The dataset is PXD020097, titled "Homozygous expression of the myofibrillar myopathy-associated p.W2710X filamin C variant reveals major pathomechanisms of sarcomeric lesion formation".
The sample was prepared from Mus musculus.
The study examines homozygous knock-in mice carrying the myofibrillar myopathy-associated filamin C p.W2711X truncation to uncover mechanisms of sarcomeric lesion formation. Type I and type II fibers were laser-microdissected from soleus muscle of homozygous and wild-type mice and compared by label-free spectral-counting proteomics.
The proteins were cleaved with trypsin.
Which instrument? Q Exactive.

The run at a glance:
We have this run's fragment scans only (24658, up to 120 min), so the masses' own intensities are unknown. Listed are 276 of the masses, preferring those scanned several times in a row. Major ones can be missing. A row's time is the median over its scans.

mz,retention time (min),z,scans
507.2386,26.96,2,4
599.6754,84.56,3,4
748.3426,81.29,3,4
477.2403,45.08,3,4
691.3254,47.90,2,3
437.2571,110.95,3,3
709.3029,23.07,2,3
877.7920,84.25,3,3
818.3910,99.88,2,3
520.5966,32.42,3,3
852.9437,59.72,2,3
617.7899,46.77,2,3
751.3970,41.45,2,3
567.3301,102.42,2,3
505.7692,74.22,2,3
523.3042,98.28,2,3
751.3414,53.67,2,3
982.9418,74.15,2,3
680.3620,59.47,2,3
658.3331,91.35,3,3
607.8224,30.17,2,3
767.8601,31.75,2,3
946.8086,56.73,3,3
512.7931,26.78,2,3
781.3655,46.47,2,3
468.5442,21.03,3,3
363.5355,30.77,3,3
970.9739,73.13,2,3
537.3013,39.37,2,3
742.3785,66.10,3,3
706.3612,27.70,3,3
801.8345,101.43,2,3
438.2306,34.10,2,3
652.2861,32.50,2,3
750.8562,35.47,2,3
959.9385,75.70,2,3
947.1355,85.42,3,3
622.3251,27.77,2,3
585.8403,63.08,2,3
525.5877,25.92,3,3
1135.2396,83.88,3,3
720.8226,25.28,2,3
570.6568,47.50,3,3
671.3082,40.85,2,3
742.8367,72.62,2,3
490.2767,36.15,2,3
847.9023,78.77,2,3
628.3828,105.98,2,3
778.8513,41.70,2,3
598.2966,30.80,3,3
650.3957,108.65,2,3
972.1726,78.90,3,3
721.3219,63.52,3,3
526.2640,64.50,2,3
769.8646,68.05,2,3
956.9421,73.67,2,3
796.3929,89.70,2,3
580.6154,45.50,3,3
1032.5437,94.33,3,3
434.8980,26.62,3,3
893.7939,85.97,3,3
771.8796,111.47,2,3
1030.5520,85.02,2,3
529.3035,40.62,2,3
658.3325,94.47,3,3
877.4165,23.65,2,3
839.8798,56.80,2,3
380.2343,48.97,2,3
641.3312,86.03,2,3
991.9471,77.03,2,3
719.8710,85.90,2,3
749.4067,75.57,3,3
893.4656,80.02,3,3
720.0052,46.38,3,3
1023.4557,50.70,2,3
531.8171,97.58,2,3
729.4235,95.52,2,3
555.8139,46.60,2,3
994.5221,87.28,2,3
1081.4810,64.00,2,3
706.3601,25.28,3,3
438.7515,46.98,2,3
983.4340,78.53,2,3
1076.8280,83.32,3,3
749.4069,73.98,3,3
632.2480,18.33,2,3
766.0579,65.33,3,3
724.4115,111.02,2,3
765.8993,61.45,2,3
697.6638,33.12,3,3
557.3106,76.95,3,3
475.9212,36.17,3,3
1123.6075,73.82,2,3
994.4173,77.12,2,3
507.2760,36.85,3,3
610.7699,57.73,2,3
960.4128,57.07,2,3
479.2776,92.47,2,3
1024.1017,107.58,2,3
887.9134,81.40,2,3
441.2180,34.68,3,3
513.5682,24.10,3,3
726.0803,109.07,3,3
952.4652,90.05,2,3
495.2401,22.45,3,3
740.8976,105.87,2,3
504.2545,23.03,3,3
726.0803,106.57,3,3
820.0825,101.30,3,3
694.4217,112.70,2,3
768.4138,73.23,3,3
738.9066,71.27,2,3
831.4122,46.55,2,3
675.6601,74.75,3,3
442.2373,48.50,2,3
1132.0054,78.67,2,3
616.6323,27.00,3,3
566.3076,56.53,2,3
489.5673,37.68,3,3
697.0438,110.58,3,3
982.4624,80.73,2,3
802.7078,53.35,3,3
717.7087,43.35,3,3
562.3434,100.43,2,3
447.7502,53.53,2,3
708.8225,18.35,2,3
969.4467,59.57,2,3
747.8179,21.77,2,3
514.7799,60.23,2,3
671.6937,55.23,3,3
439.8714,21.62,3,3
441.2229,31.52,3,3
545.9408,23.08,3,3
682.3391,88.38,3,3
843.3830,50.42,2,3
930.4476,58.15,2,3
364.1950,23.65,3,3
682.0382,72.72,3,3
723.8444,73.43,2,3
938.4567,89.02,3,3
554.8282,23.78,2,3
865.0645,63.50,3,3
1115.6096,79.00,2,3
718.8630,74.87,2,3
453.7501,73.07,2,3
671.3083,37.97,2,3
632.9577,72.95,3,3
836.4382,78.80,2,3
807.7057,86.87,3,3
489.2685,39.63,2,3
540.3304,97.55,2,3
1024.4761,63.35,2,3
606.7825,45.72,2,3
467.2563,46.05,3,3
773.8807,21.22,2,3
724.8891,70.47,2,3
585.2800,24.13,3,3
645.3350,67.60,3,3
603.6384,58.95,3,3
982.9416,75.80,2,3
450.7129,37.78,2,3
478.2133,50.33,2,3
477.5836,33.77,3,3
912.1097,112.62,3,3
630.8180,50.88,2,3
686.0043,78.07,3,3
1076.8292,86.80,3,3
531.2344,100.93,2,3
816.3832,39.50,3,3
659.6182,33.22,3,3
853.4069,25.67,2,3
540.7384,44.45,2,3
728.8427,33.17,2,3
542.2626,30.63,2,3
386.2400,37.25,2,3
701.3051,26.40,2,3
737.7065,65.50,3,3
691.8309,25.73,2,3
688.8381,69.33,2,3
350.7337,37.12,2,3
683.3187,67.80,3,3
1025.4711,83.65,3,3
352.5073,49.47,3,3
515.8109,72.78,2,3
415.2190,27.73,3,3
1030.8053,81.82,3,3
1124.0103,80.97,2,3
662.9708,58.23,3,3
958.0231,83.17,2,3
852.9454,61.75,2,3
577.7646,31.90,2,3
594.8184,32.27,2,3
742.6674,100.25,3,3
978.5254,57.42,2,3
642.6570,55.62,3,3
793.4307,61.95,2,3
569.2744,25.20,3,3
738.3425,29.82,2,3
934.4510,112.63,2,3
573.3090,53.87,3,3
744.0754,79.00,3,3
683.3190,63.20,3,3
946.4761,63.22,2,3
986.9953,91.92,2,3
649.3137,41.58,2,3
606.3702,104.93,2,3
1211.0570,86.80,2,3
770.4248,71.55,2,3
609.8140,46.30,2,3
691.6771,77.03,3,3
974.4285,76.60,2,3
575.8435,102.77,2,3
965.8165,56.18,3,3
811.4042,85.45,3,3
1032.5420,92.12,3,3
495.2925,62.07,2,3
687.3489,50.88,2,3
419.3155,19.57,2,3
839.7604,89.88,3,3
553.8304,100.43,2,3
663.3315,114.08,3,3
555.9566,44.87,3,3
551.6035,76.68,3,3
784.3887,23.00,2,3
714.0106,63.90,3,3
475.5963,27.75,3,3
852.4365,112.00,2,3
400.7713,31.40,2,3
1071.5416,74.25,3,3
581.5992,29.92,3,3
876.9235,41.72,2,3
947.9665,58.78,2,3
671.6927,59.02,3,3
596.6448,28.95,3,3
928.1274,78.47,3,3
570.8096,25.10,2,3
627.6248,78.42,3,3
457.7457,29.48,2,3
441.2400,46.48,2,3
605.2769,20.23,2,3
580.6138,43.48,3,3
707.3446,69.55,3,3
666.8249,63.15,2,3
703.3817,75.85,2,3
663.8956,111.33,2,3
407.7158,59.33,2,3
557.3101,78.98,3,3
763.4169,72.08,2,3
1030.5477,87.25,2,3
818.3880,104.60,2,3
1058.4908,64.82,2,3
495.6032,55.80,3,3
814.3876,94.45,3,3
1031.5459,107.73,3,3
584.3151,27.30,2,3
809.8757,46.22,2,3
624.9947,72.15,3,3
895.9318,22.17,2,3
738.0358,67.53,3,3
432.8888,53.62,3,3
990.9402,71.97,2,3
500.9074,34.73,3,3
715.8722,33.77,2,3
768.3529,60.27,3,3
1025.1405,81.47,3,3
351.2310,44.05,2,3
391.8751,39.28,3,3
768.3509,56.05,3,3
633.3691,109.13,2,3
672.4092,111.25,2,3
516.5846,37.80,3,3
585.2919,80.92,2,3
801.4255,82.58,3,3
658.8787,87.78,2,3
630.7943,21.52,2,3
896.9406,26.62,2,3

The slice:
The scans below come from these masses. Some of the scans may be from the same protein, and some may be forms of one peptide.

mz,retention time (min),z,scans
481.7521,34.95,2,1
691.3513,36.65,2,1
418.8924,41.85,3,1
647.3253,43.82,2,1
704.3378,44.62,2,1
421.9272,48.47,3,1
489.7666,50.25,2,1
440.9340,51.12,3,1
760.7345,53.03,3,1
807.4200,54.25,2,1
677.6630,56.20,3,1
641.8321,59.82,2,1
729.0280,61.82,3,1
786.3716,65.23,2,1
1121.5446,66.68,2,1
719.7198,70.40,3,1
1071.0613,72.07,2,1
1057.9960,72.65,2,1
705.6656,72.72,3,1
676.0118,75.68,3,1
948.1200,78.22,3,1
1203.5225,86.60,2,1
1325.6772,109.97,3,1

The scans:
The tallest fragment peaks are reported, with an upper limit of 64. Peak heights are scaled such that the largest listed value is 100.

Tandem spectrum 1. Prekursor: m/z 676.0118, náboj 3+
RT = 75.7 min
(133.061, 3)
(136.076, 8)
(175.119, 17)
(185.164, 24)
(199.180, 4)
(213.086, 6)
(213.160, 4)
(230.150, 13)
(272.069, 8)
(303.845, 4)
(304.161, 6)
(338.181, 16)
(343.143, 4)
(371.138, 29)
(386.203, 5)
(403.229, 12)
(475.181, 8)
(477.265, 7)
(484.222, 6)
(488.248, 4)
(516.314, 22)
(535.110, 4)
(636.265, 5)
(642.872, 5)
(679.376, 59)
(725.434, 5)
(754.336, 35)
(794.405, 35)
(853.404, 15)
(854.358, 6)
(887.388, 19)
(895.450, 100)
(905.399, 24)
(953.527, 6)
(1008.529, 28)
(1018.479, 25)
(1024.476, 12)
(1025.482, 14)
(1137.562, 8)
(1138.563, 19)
Marked peaks: 895.450 y7 | 679.376 y5 | 794.405 y6 | 1008.529 y8 | 1018.479 b10 | 185.164 internal LV-CO | 905.399 b9 | 516.314 y4 | 887.388 b9-H2O | 175.119 y1 | 230.150 b2 | 403.229 y3 | 475.181 internal PDFD | 136.076 imm. Y | 304.161 y2 | 213.086 internal PD | 386.203 y3-NH3 | 213.160 internal LV | 488.248 internal KPDF
Peptide call: TKPDFDGGSIITDYLVER (firm, 99%)

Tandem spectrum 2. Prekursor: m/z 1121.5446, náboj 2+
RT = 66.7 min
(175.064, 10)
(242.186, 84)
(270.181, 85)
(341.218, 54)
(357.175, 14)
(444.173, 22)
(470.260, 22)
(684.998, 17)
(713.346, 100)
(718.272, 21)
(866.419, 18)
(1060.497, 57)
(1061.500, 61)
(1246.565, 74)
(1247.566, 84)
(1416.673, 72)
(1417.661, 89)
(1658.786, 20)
Marked peaks: 713.346 b6 | 270.181 b2 | 242.186 a2 | 1247.566 y11 isotope | 1246.565 y11 | 1416.673 y13 | 1061.500 y9 isotope | 1060.497 y9 | 341.218 b3 | 444.173 internal AENE | 470.260 b4 | 718.272 internal PC[+57.0215]ETTE | 1658.786 y15 | 866.419 b8-NH3 | 357.175 internal NEI
Peptide call: [+57.0215]-VLAENEIGIGEPC[+57.0215]ETTEPVK (tentative, 40%); else something unlisted (tentative, 60%)

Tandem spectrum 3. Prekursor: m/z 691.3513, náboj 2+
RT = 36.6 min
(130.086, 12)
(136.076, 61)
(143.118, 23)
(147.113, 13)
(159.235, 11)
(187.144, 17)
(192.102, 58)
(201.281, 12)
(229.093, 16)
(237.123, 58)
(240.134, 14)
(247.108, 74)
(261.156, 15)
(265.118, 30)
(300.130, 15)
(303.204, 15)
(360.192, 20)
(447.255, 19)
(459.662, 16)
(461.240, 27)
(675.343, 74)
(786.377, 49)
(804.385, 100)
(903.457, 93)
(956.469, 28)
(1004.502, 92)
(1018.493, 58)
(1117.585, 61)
Marked peaks: 804.385 y7 | 903.457 y8 | 1004.502 y9 | 247.108 b2-H2O | 675.343 y6 | 1117.585 y10 | 136.076 imm. Y | 237.123 a2 | 786.377 y7-H2O | 265.118 b2 | 461.240 b4-H2O | 360.192 b3-H2O | 447.255 y4 | 229.093 internal NN | 303.204 y2 | 147.113 y1 | 130.086 y1-NH3
Peptide call: YTLTVENNSGK[+27.9949]K (good, 90%)

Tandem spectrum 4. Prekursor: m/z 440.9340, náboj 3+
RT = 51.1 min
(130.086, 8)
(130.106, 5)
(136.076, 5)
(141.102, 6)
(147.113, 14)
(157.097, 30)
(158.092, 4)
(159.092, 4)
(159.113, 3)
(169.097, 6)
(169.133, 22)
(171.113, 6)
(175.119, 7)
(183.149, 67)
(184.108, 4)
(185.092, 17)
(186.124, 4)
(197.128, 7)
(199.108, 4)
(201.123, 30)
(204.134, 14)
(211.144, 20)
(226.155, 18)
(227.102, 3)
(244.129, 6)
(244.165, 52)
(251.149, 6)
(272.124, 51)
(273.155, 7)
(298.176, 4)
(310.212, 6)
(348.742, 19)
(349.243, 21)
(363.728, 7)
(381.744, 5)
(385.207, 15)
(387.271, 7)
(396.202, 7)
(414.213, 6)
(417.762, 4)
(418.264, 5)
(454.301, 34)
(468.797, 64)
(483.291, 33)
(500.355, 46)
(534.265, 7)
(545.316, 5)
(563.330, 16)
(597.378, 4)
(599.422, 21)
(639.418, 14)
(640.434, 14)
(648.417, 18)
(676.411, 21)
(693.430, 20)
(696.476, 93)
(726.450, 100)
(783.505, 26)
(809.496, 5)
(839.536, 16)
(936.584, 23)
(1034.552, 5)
Marked peaks: 726.450 y7 | 468.797 y9 2+ | 244.165 y2 | 272.124 b2 | 454.301 y4 | 483.291 internal PISGK | 157.097 b1 | 936.584 y9 | 226.155 y2-H2O | 839.536 y8 | 385.207 b3 | 639.418 y6 | 147.113 y1 | 130.086 y1-NH3 | 273.155 internal SGK | 363.728 y7 2+ | 244.129 a2 | 298.176 internal PIS
Peptide call: [+57.0215]-VDIPISGKPLPK (good, 85%); else something unlisted (speculative, 15%)

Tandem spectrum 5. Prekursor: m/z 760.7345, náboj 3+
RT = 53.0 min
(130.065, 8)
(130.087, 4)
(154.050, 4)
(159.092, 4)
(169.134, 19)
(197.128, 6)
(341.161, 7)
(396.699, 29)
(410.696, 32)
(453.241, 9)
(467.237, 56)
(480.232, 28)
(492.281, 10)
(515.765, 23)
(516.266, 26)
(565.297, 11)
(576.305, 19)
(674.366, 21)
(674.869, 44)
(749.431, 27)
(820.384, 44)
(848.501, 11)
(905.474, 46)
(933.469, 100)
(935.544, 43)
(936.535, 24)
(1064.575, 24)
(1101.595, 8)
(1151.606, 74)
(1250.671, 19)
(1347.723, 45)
Marked peaks: 933.469 b8 | 1151.606 y10 | 467.237 b8 2+ | 905.474 a8 | 1347.723 y12 | 820.384 b7 | 410.696 b7 2+ | 480.232 b4 | 749.431 y6 | 516.266 b9 2+ isotope | 1064.575 y9 | 515.765 b9 2+ | 674.366 y12 2+ | 576.305 y10 2+ | 169.134 internal PV-CO | 1250.671 y11 | 848.501 y7 | 565.297 b10 2+ | 492.281 y4 | 341.161 internal PGW | 197.128 internal PV | 130.087 y1-NH3 | 159.092 imm. W
Peptide call: DAHRPGWLPVSESVTRPTFK (firm, 99%)

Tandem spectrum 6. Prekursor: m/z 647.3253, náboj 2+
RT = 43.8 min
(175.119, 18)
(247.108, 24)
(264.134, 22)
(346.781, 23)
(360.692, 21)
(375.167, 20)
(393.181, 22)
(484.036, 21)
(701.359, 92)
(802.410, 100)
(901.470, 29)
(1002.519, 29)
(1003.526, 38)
Marked peaks: 802.410 y8 | 701.359 y7 | 1002.519 y10 | 901.470 y9 | 393.181 b3 | 264.134 a2 | 375.167 b3-H2O | 175.119 y1
Peptide call: QYTVTGLSPGDR (good, 90%)

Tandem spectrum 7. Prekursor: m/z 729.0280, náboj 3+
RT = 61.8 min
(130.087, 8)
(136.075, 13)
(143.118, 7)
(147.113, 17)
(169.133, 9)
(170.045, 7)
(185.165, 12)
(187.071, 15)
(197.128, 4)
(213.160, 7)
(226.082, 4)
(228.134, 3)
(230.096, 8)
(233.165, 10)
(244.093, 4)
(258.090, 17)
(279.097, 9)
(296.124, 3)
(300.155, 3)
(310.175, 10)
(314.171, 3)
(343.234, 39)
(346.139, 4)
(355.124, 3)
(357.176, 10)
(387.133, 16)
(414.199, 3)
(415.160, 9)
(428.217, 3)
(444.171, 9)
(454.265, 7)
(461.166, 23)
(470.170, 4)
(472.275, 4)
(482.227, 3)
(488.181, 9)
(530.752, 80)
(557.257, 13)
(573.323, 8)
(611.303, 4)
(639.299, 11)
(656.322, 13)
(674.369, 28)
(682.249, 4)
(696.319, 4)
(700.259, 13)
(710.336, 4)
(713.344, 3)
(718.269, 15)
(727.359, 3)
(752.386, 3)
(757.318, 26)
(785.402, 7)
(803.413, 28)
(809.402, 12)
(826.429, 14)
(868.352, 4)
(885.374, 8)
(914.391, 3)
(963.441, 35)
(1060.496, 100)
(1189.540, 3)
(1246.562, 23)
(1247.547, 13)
Marked peaks: 1060.496 y9 | 530.752 y9 2+ | 343.234 y3 | 963.441 y8 | 803.413 y7 | 674.369 y6 | 1246.562 y11 | 258.090 internal PC[+57.0215] | 147.113 y1 | 387.133 internal EPC[+57.0215] | 718.269 internal PC[+57.0215]ETTE | 187.071 internal GE | 826.429 b8 | 656.322 b6 | 185.165 a2 | 809.402 b8-NH3 | 639.299 b6-NH3 | 357.176 internal NEI | 444.171 internal AENE | 488.181 internal PC[+57.0215]ET | 169.133 internal PV-CO | 130.087 y1-NH3 | 230.096 internal PC[+57.0215]-CO | 573.323 y5 | 454.265 y4-H2O | 213.160 b2 | 785.402 y7-H2O | 226.082 internal EN-H2O | 197.128 internal PV | 472.275 y4 | 244.093 internal EN | 414.199 internal NEIG | 314.171 internal LAE | 228.134 internal GIG | 300.155 internal EIG | 482.227 y8 2+ | 752.386 b7-NH3 | 1189.540 y10
Peptide call: VLAENEIGIGEPC[+57.0215]ETTEPVK (firm, 98%)

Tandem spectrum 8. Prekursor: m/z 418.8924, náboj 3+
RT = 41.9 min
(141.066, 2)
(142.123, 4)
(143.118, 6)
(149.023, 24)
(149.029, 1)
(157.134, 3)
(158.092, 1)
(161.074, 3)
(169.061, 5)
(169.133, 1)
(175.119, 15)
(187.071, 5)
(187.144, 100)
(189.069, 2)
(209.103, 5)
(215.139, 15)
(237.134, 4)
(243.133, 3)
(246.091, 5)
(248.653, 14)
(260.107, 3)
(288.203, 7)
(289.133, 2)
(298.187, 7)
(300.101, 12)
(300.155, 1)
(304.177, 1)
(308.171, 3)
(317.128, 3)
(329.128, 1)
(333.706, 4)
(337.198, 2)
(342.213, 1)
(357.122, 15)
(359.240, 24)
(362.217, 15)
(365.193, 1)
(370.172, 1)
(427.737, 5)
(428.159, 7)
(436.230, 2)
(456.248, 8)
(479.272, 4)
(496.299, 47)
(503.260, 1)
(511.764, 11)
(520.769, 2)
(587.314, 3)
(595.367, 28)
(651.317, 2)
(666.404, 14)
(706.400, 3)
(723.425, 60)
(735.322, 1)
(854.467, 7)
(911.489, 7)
Marked peaks: 187.144 a2 | 723.425 y7 | 496.299 y4 | 595.367 y5 | 359.240 y3 | 215.139 b2 | 175.119 y1 | 362.217 y7 2+ | 248.653 y4 2+ | 666.404 y6 | 511.764 y10-H2O 2+ | 456.248 y9 2+ | 911.489 y9 | 298.187 y5 2+ | 288.203 y2 | 854.467 y8 | 187.071 internal EG | 427.737 y8 2+ | 209.103 internal HA | 169.061 internal EG-H2O | 246.091 internal GMG | 479.272 y4-NH3 | 333.706 y6 2+ | 237.134 internal VH | 308.171 internal AVH | 161.074 internal GM-CO | 317.128 internal GMGA | 260.107 internal MGA | 706.400 y7-NH3 | 243.133 internal LE | 189.069 internal GM | 520.769 y10 2+ | 365.193 internal GAVH | 158.092 y1-NH3 | 300.155 internal LEG | 342.213 y3-NH3
Peptide call: TLEGMGAVHALR (firm, 99%)

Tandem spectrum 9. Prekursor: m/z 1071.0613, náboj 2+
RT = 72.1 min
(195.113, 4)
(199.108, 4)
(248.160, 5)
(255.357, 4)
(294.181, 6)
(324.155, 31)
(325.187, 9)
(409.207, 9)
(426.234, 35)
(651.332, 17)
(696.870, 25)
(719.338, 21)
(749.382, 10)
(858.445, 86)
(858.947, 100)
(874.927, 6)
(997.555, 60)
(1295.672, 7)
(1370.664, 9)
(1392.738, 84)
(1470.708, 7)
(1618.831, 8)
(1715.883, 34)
Marked peaks: 858.947 y16 2+ isotope | 858.445 y16 2+ | 1392.738 y13 | 997.555 y9 | 426.234 b4 | 1715.883 y16 | 324.155 internal PPE | 696.870 y13 2+ | 651.332 internal PPEVLD | 749.382 b7 | 325.187 internal PLN | 409.207 b4-NH3 | 1618.831 y15 | 1295.672 y12 | 294.181 b3-H2O | 248.160 y2 | 195.113 internal PP | 199.108 b2
Peptide call: TPLNPPEPPSNPPEVLDVTK (good, 90%)

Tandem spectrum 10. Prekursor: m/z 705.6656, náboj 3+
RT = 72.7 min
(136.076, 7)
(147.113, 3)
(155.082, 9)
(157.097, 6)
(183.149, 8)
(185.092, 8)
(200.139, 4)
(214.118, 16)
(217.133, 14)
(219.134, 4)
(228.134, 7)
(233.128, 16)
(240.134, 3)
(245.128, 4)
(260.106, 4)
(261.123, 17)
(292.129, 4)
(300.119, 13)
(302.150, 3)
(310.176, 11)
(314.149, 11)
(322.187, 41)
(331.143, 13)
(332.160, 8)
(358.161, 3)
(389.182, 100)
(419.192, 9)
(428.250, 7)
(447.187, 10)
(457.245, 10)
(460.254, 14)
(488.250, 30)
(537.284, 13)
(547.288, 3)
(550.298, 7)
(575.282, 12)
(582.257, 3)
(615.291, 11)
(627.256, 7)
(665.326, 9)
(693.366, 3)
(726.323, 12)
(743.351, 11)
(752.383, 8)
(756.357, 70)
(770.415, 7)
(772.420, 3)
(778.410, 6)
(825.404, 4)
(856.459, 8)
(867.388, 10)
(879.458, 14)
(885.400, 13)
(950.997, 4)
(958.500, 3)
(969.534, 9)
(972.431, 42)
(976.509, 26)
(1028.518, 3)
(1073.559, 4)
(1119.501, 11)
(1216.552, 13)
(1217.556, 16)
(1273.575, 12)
Marked peaks: 389.182 internal GPFS | 756.357 y6 | 972.431 y8 | 1217.556 y10 isotope | 214.118 internal GVG | 300.119 internal PSD | 885.400 y7 | 331.143 b3 | 1216.552 y10 | 1273.575 y11 | 726.323 b8-NH3 | 1119.501 y9 | 743.351 b8 | 314.149 internal PFS-H2O | 310.176 y2 | 615.291 b6 | 867.388 y7-H2O | 447.187 internal PSDF | 457.245 y3 | 332.160 internal PFS | 136.076 imm. Y | 228.134 internal AGV | 260.106 b2 | 302.150 internal GPF | 147.113 y1
Peptide call: VC[+57.0215]AVNAAGVGPFSEPSDFYK (firm, 99%)

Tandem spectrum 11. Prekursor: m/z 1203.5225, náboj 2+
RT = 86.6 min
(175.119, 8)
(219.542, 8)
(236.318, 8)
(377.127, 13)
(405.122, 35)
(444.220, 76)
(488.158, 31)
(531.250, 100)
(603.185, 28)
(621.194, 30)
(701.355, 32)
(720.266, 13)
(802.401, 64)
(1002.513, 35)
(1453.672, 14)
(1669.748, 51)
Compared with scan 6, this peptide measures about 1112.39 Da heavier. Shared peaks include that scan's y1, y7, y8 and y10.
Marked peaks: 531.250 y5 | 444.220 y4 | 802.401 y8 | 1669.748 y15 | 405.122 b3-NH3 | 1002.513 y10 | 701.355 y7 | 621.194 b5-NH3 | 1453.672 y13 | 720.266 b6-NH3 | 175.119 y1
Peptide call: C[+57.0215]NFTDVSEC[+57.0215]QYTVTGLSPGDR (good, 90%)

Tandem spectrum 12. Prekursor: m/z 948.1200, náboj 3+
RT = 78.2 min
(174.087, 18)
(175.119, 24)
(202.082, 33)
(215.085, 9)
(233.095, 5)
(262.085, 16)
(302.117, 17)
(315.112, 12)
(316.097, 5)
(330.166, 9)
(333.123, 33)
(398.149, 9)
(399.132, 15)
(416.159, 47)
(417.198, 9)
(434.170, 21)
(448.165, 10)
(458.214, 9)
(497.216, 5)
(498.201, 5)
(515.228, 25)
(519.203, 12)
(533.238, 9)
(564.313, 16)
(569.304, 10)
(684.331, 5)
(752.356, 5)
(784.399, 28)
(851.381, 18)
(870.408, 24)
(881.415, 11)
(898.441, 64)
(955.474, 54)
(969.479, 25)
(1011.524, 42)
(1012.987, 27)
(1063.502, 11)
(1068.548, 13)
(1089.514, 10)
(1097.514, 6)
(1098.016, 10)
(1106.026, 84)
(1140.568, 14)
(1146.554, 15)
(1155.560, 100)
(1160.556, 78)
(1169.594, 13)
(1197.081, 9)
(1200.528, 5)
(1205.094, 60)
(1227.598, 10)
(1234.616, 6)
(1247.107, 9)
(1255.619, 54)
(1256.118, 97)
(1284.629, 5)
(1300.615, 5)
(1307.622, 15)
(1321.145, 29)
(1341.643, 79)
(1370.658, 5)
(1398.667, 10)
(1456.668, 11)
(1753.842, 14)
Marked peaks: 1155.560 y20 2+ | 1256.118 y22 2+ isotope | 1106.026 y19 2+ | 1341.643 y12 | 898.441 y7 | 1205.094 y21 2+ | 955.474 y17 2+ | 1255.619 y22 2+ | 416.159 b4-H2O | 1011.524 y8 | 202.082 b2 | 333.123 b3 | 1321.145 y23 2+ | 784.399 y6 | 1012.987 y18 2+ | 515.228 b5-H2O | 175.119 y1 | 434.170 b4 | 174.087 a2 | 564.313 y4 | 1146.554 y20-H2O 2+ | 1753.842 y16 | 1140.568 y9 | 315.112 b3-H2O | 1456.668 y13 | 881.415 y7-NH3 | 1098.016 y19-NH3 2+ isotope | 1227.598 y10 | 1089.514 b9 | 1247.107 y22-NH3 2+ | 533.238 b5 | 458.214 internal WDR | 215.085 internal MT-H2O | 330.166 internal SEI | 1097.514 y19-NH3 2+ | 316.097 b3-NH3 | 1284.629 y11 | 233.095 internal MT
Peptide call: NSMTVVWDRPTVDGGSEINGYFLER (firm, 99%)
Likely also present: NM[+15.9949]WAAFPPDVGGNVDYK/2 at m/z 948.93, with 262.085 b2 | 448.165 b3 | 519.203 b4 | 752.356 y7 | 1063.502 y10 | 1160.556 y11 | 1307.622 y12

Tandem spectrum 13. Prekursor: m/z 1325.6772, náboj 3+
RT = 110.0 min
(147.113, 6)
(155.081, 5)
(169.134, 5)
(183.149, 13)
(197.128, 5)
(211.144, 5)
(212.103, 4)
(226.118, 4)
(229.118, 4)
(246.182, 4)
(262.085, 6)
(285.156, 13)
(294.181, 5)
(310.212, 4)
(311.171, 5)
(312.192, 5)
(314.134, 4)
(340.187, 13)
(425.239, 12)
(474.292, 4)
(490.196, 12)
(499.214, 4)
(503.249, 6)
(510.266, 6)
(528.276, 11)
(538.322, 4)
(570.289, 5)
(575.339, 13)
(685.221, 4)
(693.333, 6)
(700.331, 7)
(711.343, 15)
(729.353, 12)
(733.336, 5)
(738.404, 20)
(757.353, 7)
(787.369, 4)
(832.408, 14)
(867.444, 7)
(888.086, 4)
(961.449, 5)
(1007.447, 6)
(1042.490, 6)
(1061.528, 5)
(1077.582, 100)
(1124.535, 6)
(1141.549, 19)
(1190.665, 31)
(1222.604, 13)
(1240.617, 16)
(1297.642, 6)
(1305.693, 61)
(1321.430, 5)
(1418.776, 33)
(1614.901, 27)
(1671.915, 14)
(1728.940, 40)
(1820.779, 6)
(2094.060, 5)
Marked peaks: 1077.582 y9 | 1305.693 y11 | 1728.940 y16 | 1418.776 y12 | 1190.665 y10 | 1614.901 y14 | 738.404 y6 | 1141.549 b12 | 1240.617 b13 | 711.343 b8-H2O | 1671.915 y15 | 183.149 internal PI-CO | 575.339 y5 | 340.187 internal PLE | 1222.604 b13-H2O | 285.156 b3 | 729.353 b8 | 490.196 internal TC[+57.0215]ID | 425.239 internal PVID | 528.276 b6 | 700.331 internal PITC[+57.0215]ID | 867.444 y7 | 510.266 b6-H2O | 262.085 internal TC[+57.0215] | 503.249 internal PLEY | 147.113 y1 | 1297.642 b14 | 197.128 internal PV | 2094.060 y19 | 733.336 internal PLEYTE | 155.081 internal GP | 312.192 internal PIT | 211.144 internal PI | 169.134 internal PV-CO | 294.181 internal PIT-H2O | 311.171 internal GGPV | 246.182 y2 | 538.322 internal PVIDL | 474.292 y4 | 310.212 internal PVI | 212.103 internal NP | 229.118 internal EV | 314.134 internal PSE
Peptide call: NAVGSVSNPSEVVGPITC[+57.0215]IDSYGGPVIDLPLEYTEVVK (good, 90%)

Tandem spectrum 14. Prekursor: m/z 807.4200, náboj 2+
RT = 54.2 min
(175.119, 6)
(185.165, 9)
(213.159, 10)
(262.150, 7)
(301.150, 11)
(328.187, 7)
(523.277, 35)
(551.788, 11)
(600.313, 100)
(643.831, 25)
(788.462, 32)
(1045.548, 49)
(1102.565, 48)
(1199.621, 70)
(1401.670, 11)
Marked peaks: 600.313 y11 2+ | 1199.621 y11 | 1045.548 y9 | 1102.565 y10 | 523.277 y9 2+ | 788.462 y7 | 643.831 y12 2+ | 551.788 y10 2+ | 1401.670 y13 | 213.159 b2 | 185.165 a2 | 328.187 b3 | 262.150 y2 | 175.119 y1
Peptide call: VLDSPGPC[+57.0215]GK[+27.9949]LTVSR (tentative, 60%); else VLDSPGPC[+57.0215]GKLT[+27.9949]VSR (speculative, 15%); else VLDSPGPC[+57.0215]GKLTVS[+27.9949]R (speculative, 5%); else something unlisted (speculative, 20%)

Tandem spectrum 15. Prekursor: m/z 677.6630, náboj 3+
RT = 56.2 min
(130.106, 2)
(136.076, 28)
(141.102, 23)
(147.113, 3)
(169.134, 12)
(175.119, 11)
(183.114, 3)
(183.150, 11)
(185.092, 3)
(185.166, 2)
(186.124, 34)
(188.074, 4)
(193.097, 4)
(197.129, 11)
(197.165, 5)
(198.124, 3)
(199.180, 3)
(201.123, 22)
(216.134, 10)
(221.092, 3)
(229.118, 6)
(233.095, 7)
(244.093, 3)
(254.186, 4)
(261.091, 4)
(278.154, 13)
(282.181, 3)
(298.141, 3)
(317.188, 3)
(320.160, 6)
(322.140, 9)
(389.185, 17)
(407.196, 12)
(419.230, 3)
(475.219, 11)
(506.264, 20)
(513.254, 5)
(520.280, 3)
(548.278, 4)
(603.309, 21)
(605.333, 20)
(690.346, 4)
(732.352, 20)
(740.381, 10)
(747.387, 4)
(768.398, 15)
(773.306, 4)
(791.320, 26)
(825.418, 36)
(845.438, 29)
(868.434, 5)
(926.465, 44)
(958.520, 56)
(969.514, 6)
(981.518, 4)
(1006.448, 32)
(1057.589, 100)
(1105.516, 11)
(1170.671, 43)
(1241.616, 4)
Marked peaks: 926.465 y8 | 825.418 y7 | 1006.448 b10 | 136.076 imm. Y | 605.333 y5 | 506.264 y4 | 389.185 y3-H2O | 768.398 y6 | 278.154 y2 | 407.196 y3 | 475.219 internal PVYD | 1105.516 b11 | 216.134 b2 | 322.140 internal TGY | 320.160 internal GYV | 690.346 b6 | 419.230 internal GYVV | 147.113 y1 | 198.124 b2-H2O
Peptide call: SKPVYDGGSDVTGYVVEMK (firm, 99%)

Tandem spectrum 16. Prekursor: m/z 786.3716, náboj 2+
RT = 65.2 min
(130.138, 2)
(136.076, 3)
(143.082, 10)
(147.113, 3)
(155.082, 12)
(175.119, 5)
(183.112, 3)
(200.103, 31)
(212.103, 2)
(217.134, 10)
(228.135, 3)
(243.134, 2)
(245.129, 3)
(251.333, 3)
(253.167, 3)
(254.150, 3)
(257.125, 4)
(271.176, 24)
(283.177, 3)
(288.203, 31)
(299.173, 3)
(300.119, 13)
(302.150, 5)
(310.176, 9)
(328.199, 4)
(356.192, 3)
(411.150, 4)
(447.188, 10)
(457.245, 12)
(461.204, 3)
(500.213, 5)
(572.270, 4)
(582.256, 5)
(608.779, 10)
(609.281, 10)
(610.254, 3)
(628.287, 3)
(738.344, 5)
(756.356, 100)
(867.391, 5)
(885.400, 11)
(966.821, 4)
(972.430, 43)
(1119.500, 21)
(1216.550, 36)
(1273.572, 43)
Against scan 10, this peptide measures about 543.25 Da lighter. The peaks in common include that scan's y2, y3, y6, y7, y8, y9, y10 and y11. Shifted by that mass: that scan's b8 to 200.103 (b3 here).
Marked peaks: 756.356 y6 | 972.430 y8 | 1273.572 y11 | 1216.550 y10 | 200.103 b3 | 271.176 a4 | 1119.500 y9 | 300.119 internal PSD | 155.082 internal GP | 457.245 y3 | 885.400 y7 | 609.281 y10 2+ isotope | 608.779 y10 2+ | 143.082 b2 | 217.134 internal PF-CO | 447.188 internal PSDF | 310.176 y2 | 302.150 internal GPF | 867.391 y7-H2O | 738.344 y6-H2O | 328.199 a5 | 572.270 y4 | 136.076 imm. Y | 245.129 internal PF | 610.254 internal PSDFY | 147.113 y1 | 461.204 internal PFSE | 628.287 y11-H2O 2+ | 356.192 b5 | 299.173 b4 | 254.150 internal VGP | 228.135 internal AGV
Peptide call: AAGVGPFSEPSDFYK (firm, 99%)

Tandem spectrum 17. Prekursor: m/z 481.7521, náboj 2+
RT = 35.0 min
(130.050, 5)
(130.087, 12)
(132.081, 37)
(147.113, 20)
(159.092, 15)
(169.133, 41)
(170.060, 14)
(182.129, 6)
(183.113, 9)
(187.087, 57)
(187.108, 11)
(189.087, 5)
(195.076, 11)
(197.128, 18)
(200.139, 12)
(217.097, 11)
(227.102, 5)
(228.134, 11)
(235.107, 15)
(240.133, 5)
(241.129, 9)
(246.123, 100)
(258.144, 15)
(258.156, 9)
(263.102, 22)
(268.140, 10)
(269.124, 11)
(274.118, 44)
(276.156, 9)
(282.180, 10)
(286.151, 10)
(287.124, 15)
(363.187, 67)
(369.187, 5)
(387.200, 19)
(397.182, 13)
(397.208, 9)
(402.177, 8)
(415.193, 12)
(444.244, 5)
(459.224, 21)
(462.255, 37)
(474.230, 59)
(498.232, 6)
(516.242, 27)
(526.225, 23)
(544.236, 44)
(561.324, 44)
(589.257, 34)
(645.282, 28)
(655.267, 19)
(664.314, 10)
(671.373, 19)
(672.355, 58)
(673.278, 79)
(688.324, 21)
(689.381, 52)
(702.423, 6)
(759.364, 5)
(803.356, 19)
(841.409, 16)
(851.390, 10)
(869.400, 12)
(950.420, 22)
Marked peaks: 246.123 a2 | 363.187 y3 | 672.355 y6-NH3 | 689.381 y6 | 561.324 y5 | 274.118 b2 | 462.255 y4 | 147.113 y1 | 671.373 y6-H2O | 258.144 y2-H2O | 159.092 imm. W | 130.087 y1-NH3 | 276.156 y2 | 402.177 b3 | 444.244 y4-H2O
Peptide call: SWQVVSEK (firm, 99%)

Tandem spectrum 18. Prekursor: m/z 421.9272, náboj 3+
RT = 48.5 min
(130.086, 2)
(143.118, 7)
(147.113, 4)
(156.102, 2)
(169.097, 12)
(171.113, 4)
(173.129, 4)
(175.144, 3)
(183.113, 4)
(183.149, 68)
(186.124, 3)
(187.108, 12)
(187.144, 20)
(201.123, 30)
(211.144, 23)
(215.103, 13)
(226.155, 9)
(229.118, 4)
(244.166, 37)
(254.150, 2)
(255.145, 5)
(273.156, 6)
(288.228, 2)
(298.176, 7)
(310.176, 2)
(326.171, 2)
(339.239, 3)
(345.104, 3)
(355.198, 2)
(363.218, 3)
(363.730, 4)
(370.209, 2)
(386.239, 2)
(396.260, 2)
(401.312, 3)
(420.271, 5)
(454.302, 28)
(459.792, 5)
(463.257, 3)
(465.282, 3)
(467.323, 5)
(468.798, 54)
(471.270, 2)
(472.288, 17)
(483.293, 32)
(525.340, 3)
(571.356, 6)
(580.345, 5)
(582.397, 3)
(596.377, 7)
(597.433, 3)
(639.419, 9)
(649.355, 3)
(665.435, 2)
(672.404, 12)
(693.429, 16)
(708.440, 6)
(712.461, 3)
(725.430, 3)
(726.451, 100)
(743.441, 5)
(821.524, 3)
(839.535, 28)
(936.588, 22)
Compared with scan 4, this peptide measures about 57.02 Da lighter. Shared peaks include scan 4's y2, y4, y6, y7, y7 2+, y8, y9 and y9 2+. Moved by the same mass: scan 4's b2 to 215.103.
Marked peaks: 726.451 y7 | 183.149 internal IP-CO | 468.798 y9 2+ | 244.166 y2 | 483.293 internal PISGK | 201.123 internal IS | 839.535 y8 | 454.302 y4 | 211.144 internal IP | 936.588 y9 | 215.103 b2 | 187.108 a2 | 639.419 y6 | 226.155 y2-H2O | 298.176 internal PIS | 273.156 internal SGK | 708.440 y7-H2O | 580.345 internal PISGKP | 459.792 y9-H2O 2+ | 255.145 internal SGK-H2O | 420.271 y8 2+ | 363.730 y7 2+ | 183.113 internal IS-H2O | 229.118 internal DI | 147.113 y1 | 173.129 internal IS-CO | 186.124 internal GK | 821.524 y8-H2O | 582.397 y5 | 339.239 y3-H2O | 525.340 y10 2+ | 370.209 internal SGKP | 386.239 internal ISGK | 130.086 y1-NH3 | 310.176 b3-H2O | 355.198 internal PISG | 326.171 internal DIP | 396.260 internal GKPL
Peptide call: VDIPISGKPLPK (firm, 99%)
Likely also present: VATVSLPR/2 at m/z 421.76, with 171.113 b2 | 472.288 y4 | 571.356 y5 | 672.404 y6 | 743.441 y7

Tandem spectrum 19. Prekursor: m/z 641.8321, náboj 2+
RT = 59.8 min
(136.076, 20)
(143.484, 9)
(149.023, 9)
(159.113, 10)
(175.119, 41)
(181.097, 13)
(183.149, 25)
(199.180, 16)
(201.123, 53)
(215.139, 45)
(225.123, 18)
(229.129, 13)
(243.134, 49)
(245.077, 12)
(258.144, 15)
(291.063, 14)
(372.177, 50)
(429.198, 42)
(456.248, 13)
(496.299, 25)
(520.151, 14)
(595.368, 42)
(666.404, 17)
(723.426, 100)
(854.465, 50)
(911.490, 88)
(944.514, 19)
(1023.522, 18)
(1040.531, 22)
Relative to scan 8, this peptide measures about 27.99 Da heavier. Recurring here: that scan's y1, y4, y5, y6, y7, y8, y9 and y9 2+. Shifted by that mass: that scan's b2 to 243.134.
Marked peaks: 723.426 y7 | 911.490 y9 | 854.465 y8 | 372.177 b3 | 243.134 b2 | 215.139 a2 | 429.198 b4 | 595.368 y5 | 175.119 y1 | 496.299 y4 | 1040.531 y10 | 225.123 b2-H2O | 666.404 y6 | 456.248 y9 2+
Peptide call: [+27.9949]-TLEGMGAVHALR (good, 90%)

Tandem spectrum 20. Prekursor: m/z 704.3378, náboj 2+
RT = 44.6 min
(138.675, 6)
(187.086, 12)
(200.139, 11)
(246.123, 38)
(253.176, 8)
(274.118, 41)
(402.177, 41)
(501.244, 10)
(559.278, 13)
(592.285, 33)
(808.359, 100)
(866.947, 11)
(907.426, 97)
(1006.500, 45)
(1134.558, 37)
Relative to scan 17, this peptide measures about 445.17 Da heavier. Recurring here: that scan's b2 and b3. Shifted by that mass: that scan's y1 to 592.285 (y4 here), y3 to 808.359 (y6 here), y4 to 907.426 (y7 here), y5 to 1006.500 (y8 here), y6 to 1134.558 (y9 here).
Marked peaks: 808.359 y6 | 907.426 y7 | 1006.500 y8 | 274.118 b2 | 402.177 b3 | 246.123 a2 | 1134.558 y9 | 592.285 y4 | 501.244 b4
Peptide call: SWQVVSEK[+27.9949]C[+57.0215]TR (good, 85%); else something unlisted (speculative, 15%)

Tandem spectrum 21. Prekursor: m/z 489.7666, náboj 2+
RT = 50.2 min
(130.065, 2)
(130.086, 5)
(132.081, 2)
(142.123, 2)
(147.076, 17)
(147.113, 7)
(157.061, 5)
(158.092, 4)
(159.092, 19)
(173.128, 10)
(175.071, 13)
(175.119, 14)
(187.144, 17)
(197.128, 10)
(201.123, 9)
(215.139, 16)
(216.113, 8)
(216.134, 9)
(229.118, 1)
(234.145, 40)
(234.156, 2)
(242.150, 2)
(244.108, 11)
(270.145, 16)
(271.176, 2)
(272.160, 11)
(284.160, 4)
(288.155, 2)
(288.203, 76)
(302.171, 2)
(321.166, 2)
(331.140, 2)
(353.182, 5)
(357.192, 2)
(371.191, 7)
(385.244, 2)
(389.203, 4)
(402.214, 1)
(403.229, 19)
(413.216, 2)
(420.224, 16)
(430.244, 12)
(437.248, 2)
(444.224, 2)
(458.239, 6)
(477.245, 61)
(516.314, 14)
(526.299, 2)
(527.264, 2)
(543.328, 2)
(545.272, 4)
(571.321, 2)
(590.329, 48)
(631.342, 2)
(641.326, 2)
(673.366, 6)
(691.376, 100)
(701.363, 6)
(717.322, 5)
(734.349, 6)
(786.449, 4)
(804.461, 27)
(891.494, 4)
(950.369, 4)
Marked peaks: 691.376 y6 | 477.245 y4 | 590.329 y5 | 234.145 y2 | 804.461 y7 | 159.092 imm. W | 147.076 a2 | 187.144 internal IT-CO | 215.139 internal IT | 270.145 b3-H2O | 420.224 y3 | 175.071 b2 | 244.108 internal GW | 272.160 internal TLG | 173.128 internal SI-CO | 197.128 internal IT-H2O | 216.134 y2-H2O | 201.123 internal SI | 216.113 internal GW-CO | 147.113 y1 | 371.191 b4-H2O | 673.366 y6-H2O | 458.239 internal TLGW | 157.061 b2-H2O | 130.086 y1-NH3 | 891.494 y8 | 389.203 b4 | 786.449 y7-H2O | 284.160 internal SIT-H2O | 331.140 internal GWS | 288.155 b3 | 385.244 internal ITLG | 444.224 internal LGWS | 437.248 y8-H2O 2+ | 357.192 internal LGW | 302.171 internal SIT | 402.214 y3-H2O
Peptide call: SSITLGWSK (firm, 99%)

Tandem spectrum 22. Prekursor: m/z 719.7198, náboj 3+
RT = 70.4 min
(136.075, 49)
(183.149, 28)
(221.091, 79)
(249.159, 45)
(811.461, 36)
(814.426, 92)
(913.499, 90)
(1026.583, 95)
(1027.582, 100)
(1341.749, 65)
Marked peaks: 1027.582 y8 isotope | 1026.583 y8 | 814.426 y6 | 913.499 y7 | 221.091 b2 | 136.075 imm. Y | 811.461 y14 2+
Peptide call: YGVSEPLASNIIVAK[+27.9949]HQFR (tentative, 40%); else something unlisted (tentative, 60%)

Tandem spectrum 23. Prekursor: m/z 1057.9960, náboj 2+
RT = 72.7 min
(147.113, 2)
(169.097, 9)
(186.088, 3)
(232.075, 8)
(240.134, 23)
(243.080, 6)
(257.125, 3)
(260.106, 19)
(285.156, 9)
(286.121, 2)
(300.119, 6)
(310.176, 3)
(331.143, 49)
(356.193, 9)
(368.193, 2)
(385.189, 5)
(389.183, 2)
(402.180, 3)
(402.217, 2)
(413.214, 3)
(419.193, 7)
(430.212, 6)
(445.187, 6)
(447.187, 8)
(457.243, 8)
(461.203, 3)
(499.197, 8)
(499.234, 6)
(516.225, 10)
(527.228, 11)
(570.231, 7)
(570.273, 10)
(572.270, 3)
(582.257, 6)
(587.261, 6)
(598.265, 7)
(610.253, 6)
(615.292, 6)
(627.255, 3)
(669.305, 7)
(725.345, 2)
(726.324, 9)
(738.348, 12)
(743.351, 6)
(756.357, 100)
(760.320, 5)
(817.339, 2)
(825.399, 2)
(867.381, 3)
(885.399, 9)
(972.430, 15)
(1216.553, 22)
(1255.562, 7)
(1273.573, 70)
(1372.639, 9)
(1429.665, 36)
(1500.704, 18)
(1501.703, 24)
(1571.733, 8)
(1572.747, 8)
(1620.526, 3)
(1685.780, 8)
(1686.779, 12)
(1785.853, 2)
Same neutral mass as scan 10, at another charge and at about the same time. The peaks in common include scan 10's y1, y2, y3, y6, y7, y8, y10 and y11.
Marked peaks: 756.357 y6 | 1273.573 y11 | 331.143 b3 | 1429.665 y13 | 1501.703 y14 isotope | 1216.553 y10 | 260.106 b2 | 1500.704 y14 | 972.430 y8 | 738.348 y6-H2O | 1686.779 y16 isotope | 527.228 b5-NH3 | 356.193 internal AVNA | 726.324 b8-NH3 | 285.156 internal AVN | 885.399 y7 | 1372.639 y12 | 232.075 internal C[+57.0215]A | 1572.747 y15 isotope | 457.243 y3 | 1571.733 y15 | 447.187 internal PSDF | 1685.780 y16 | 1255.562 y11-H2O | 598.265 b6-NH3 | 669.305 b7-NH3 | 430.212 b4 | 445.187 internal C[+57.0215]AVN | 743.351 b8 | 615.292 b6 | 610.253 internal PSDFY | 300.119 internal PSD | 867.381 y7-H2O | 461.203 internal PFSE | 572.270 y4 | 310.176 y2 | 257.125 internal NAA | 186.088 internal NA | 402.217 a4 | 147.113 y1 | 825.399 b9-NH3 | 389.183 internal GPFS | 725.345 b8-H2O
Peptide call: VC[+57.0215]AVNAAGVGPFSEPSDFYK (firm, 99%)

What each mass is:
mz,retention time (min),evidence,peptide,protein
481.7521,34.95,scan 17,SWQVVSEK,Ttn
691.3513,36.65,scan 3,YTLTVENNSGK[+27.9949]K,Ttn
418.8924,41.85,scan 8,TLEGMGAVHALR,Ttn
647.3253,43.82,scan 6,QYTVTGLSPGDR,Ttn
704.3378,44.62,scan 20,SWQVVSEK[+27.9949]C[+57.0215]TR,Ttn
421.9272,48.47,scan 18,VDIPISGKPLPK,Ttn
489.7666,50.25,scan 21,SSITLGWSK,Ttn
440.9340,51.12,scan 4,[+57.0215]-VDIPISGKPLPK,Ttn
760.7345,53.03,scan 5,DAHRPGWLPVSESVTRPTFK,Ttn
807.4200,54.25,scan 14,VLDSPGPC[+57.0215]GK[+27.9949]LTVSR (uncertain),"Ttn, if the peptide is right"
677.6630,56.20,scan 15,SKPVYDGGSDVTGYVVEMK,Ttn
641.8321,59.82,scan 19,[+27.9949]-TLEGMGAVHALR,Ttn
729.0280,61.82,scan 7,VLAENEIGIGEPC[+57.0215]ETTEPVK,Ttn
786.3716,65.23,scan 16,AAGVGPFSEPSDFYK,Ttn
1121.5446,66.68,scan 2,[+57.0215]-VLAENEIGIGEPC[+57.0215]ETTEPVK (only a guess),"Ttn, if the peptide is right"
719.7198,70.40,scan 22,YGVSEPLASNIIVAK[+27.9949]HQFR (only a guess),"Ttn, if the peptide is right"
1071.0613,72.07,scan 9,TPLNPPEPPSNPPEVLDVTK,Ttn
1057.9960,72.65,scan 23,VC[+57.0215]AVNAAGVGPFSEPSDFYK,Ttn
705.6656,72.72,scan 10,VC[+57.0215]AVNAAGVGPFSEPSDFYK,Ttn
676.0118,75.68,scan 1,TKPDFDGGSIITDYLVER,Ttn
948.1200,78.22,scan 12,NSMTVVWDRPTVDGGSEINGYFLER,Ttn
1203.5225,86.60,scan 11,C[+57.0215]NFTDVSEC[+57.0215]QYTVTGLSPGDR,Ttn
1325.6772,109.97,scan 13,NAVGSVSNPSEVVGPITC[+57.0215]IDSYGGPVIDLPLEYTEVVK,Ttn

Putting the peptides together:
- Scans 1, 3, 4, 5, 6, 7, 8, 9, 10, 11, 12, 13, 15, 16, 17, 18, 19, 20, 21 and 23: 17 peptides of Titin (Ttn, A2ASS6). These scans cover residues 28285-28296, 28635-28672, 28869-28893, 28929-28948, 28970-28995, 29228-29247, 29273-29290, 29692-29712, 30215-30226, 30283-30293, 31662-31681, 32113-32132 and 32819-32830 of its 35213 residues. Scans 2, 14 and 22 may belong here too.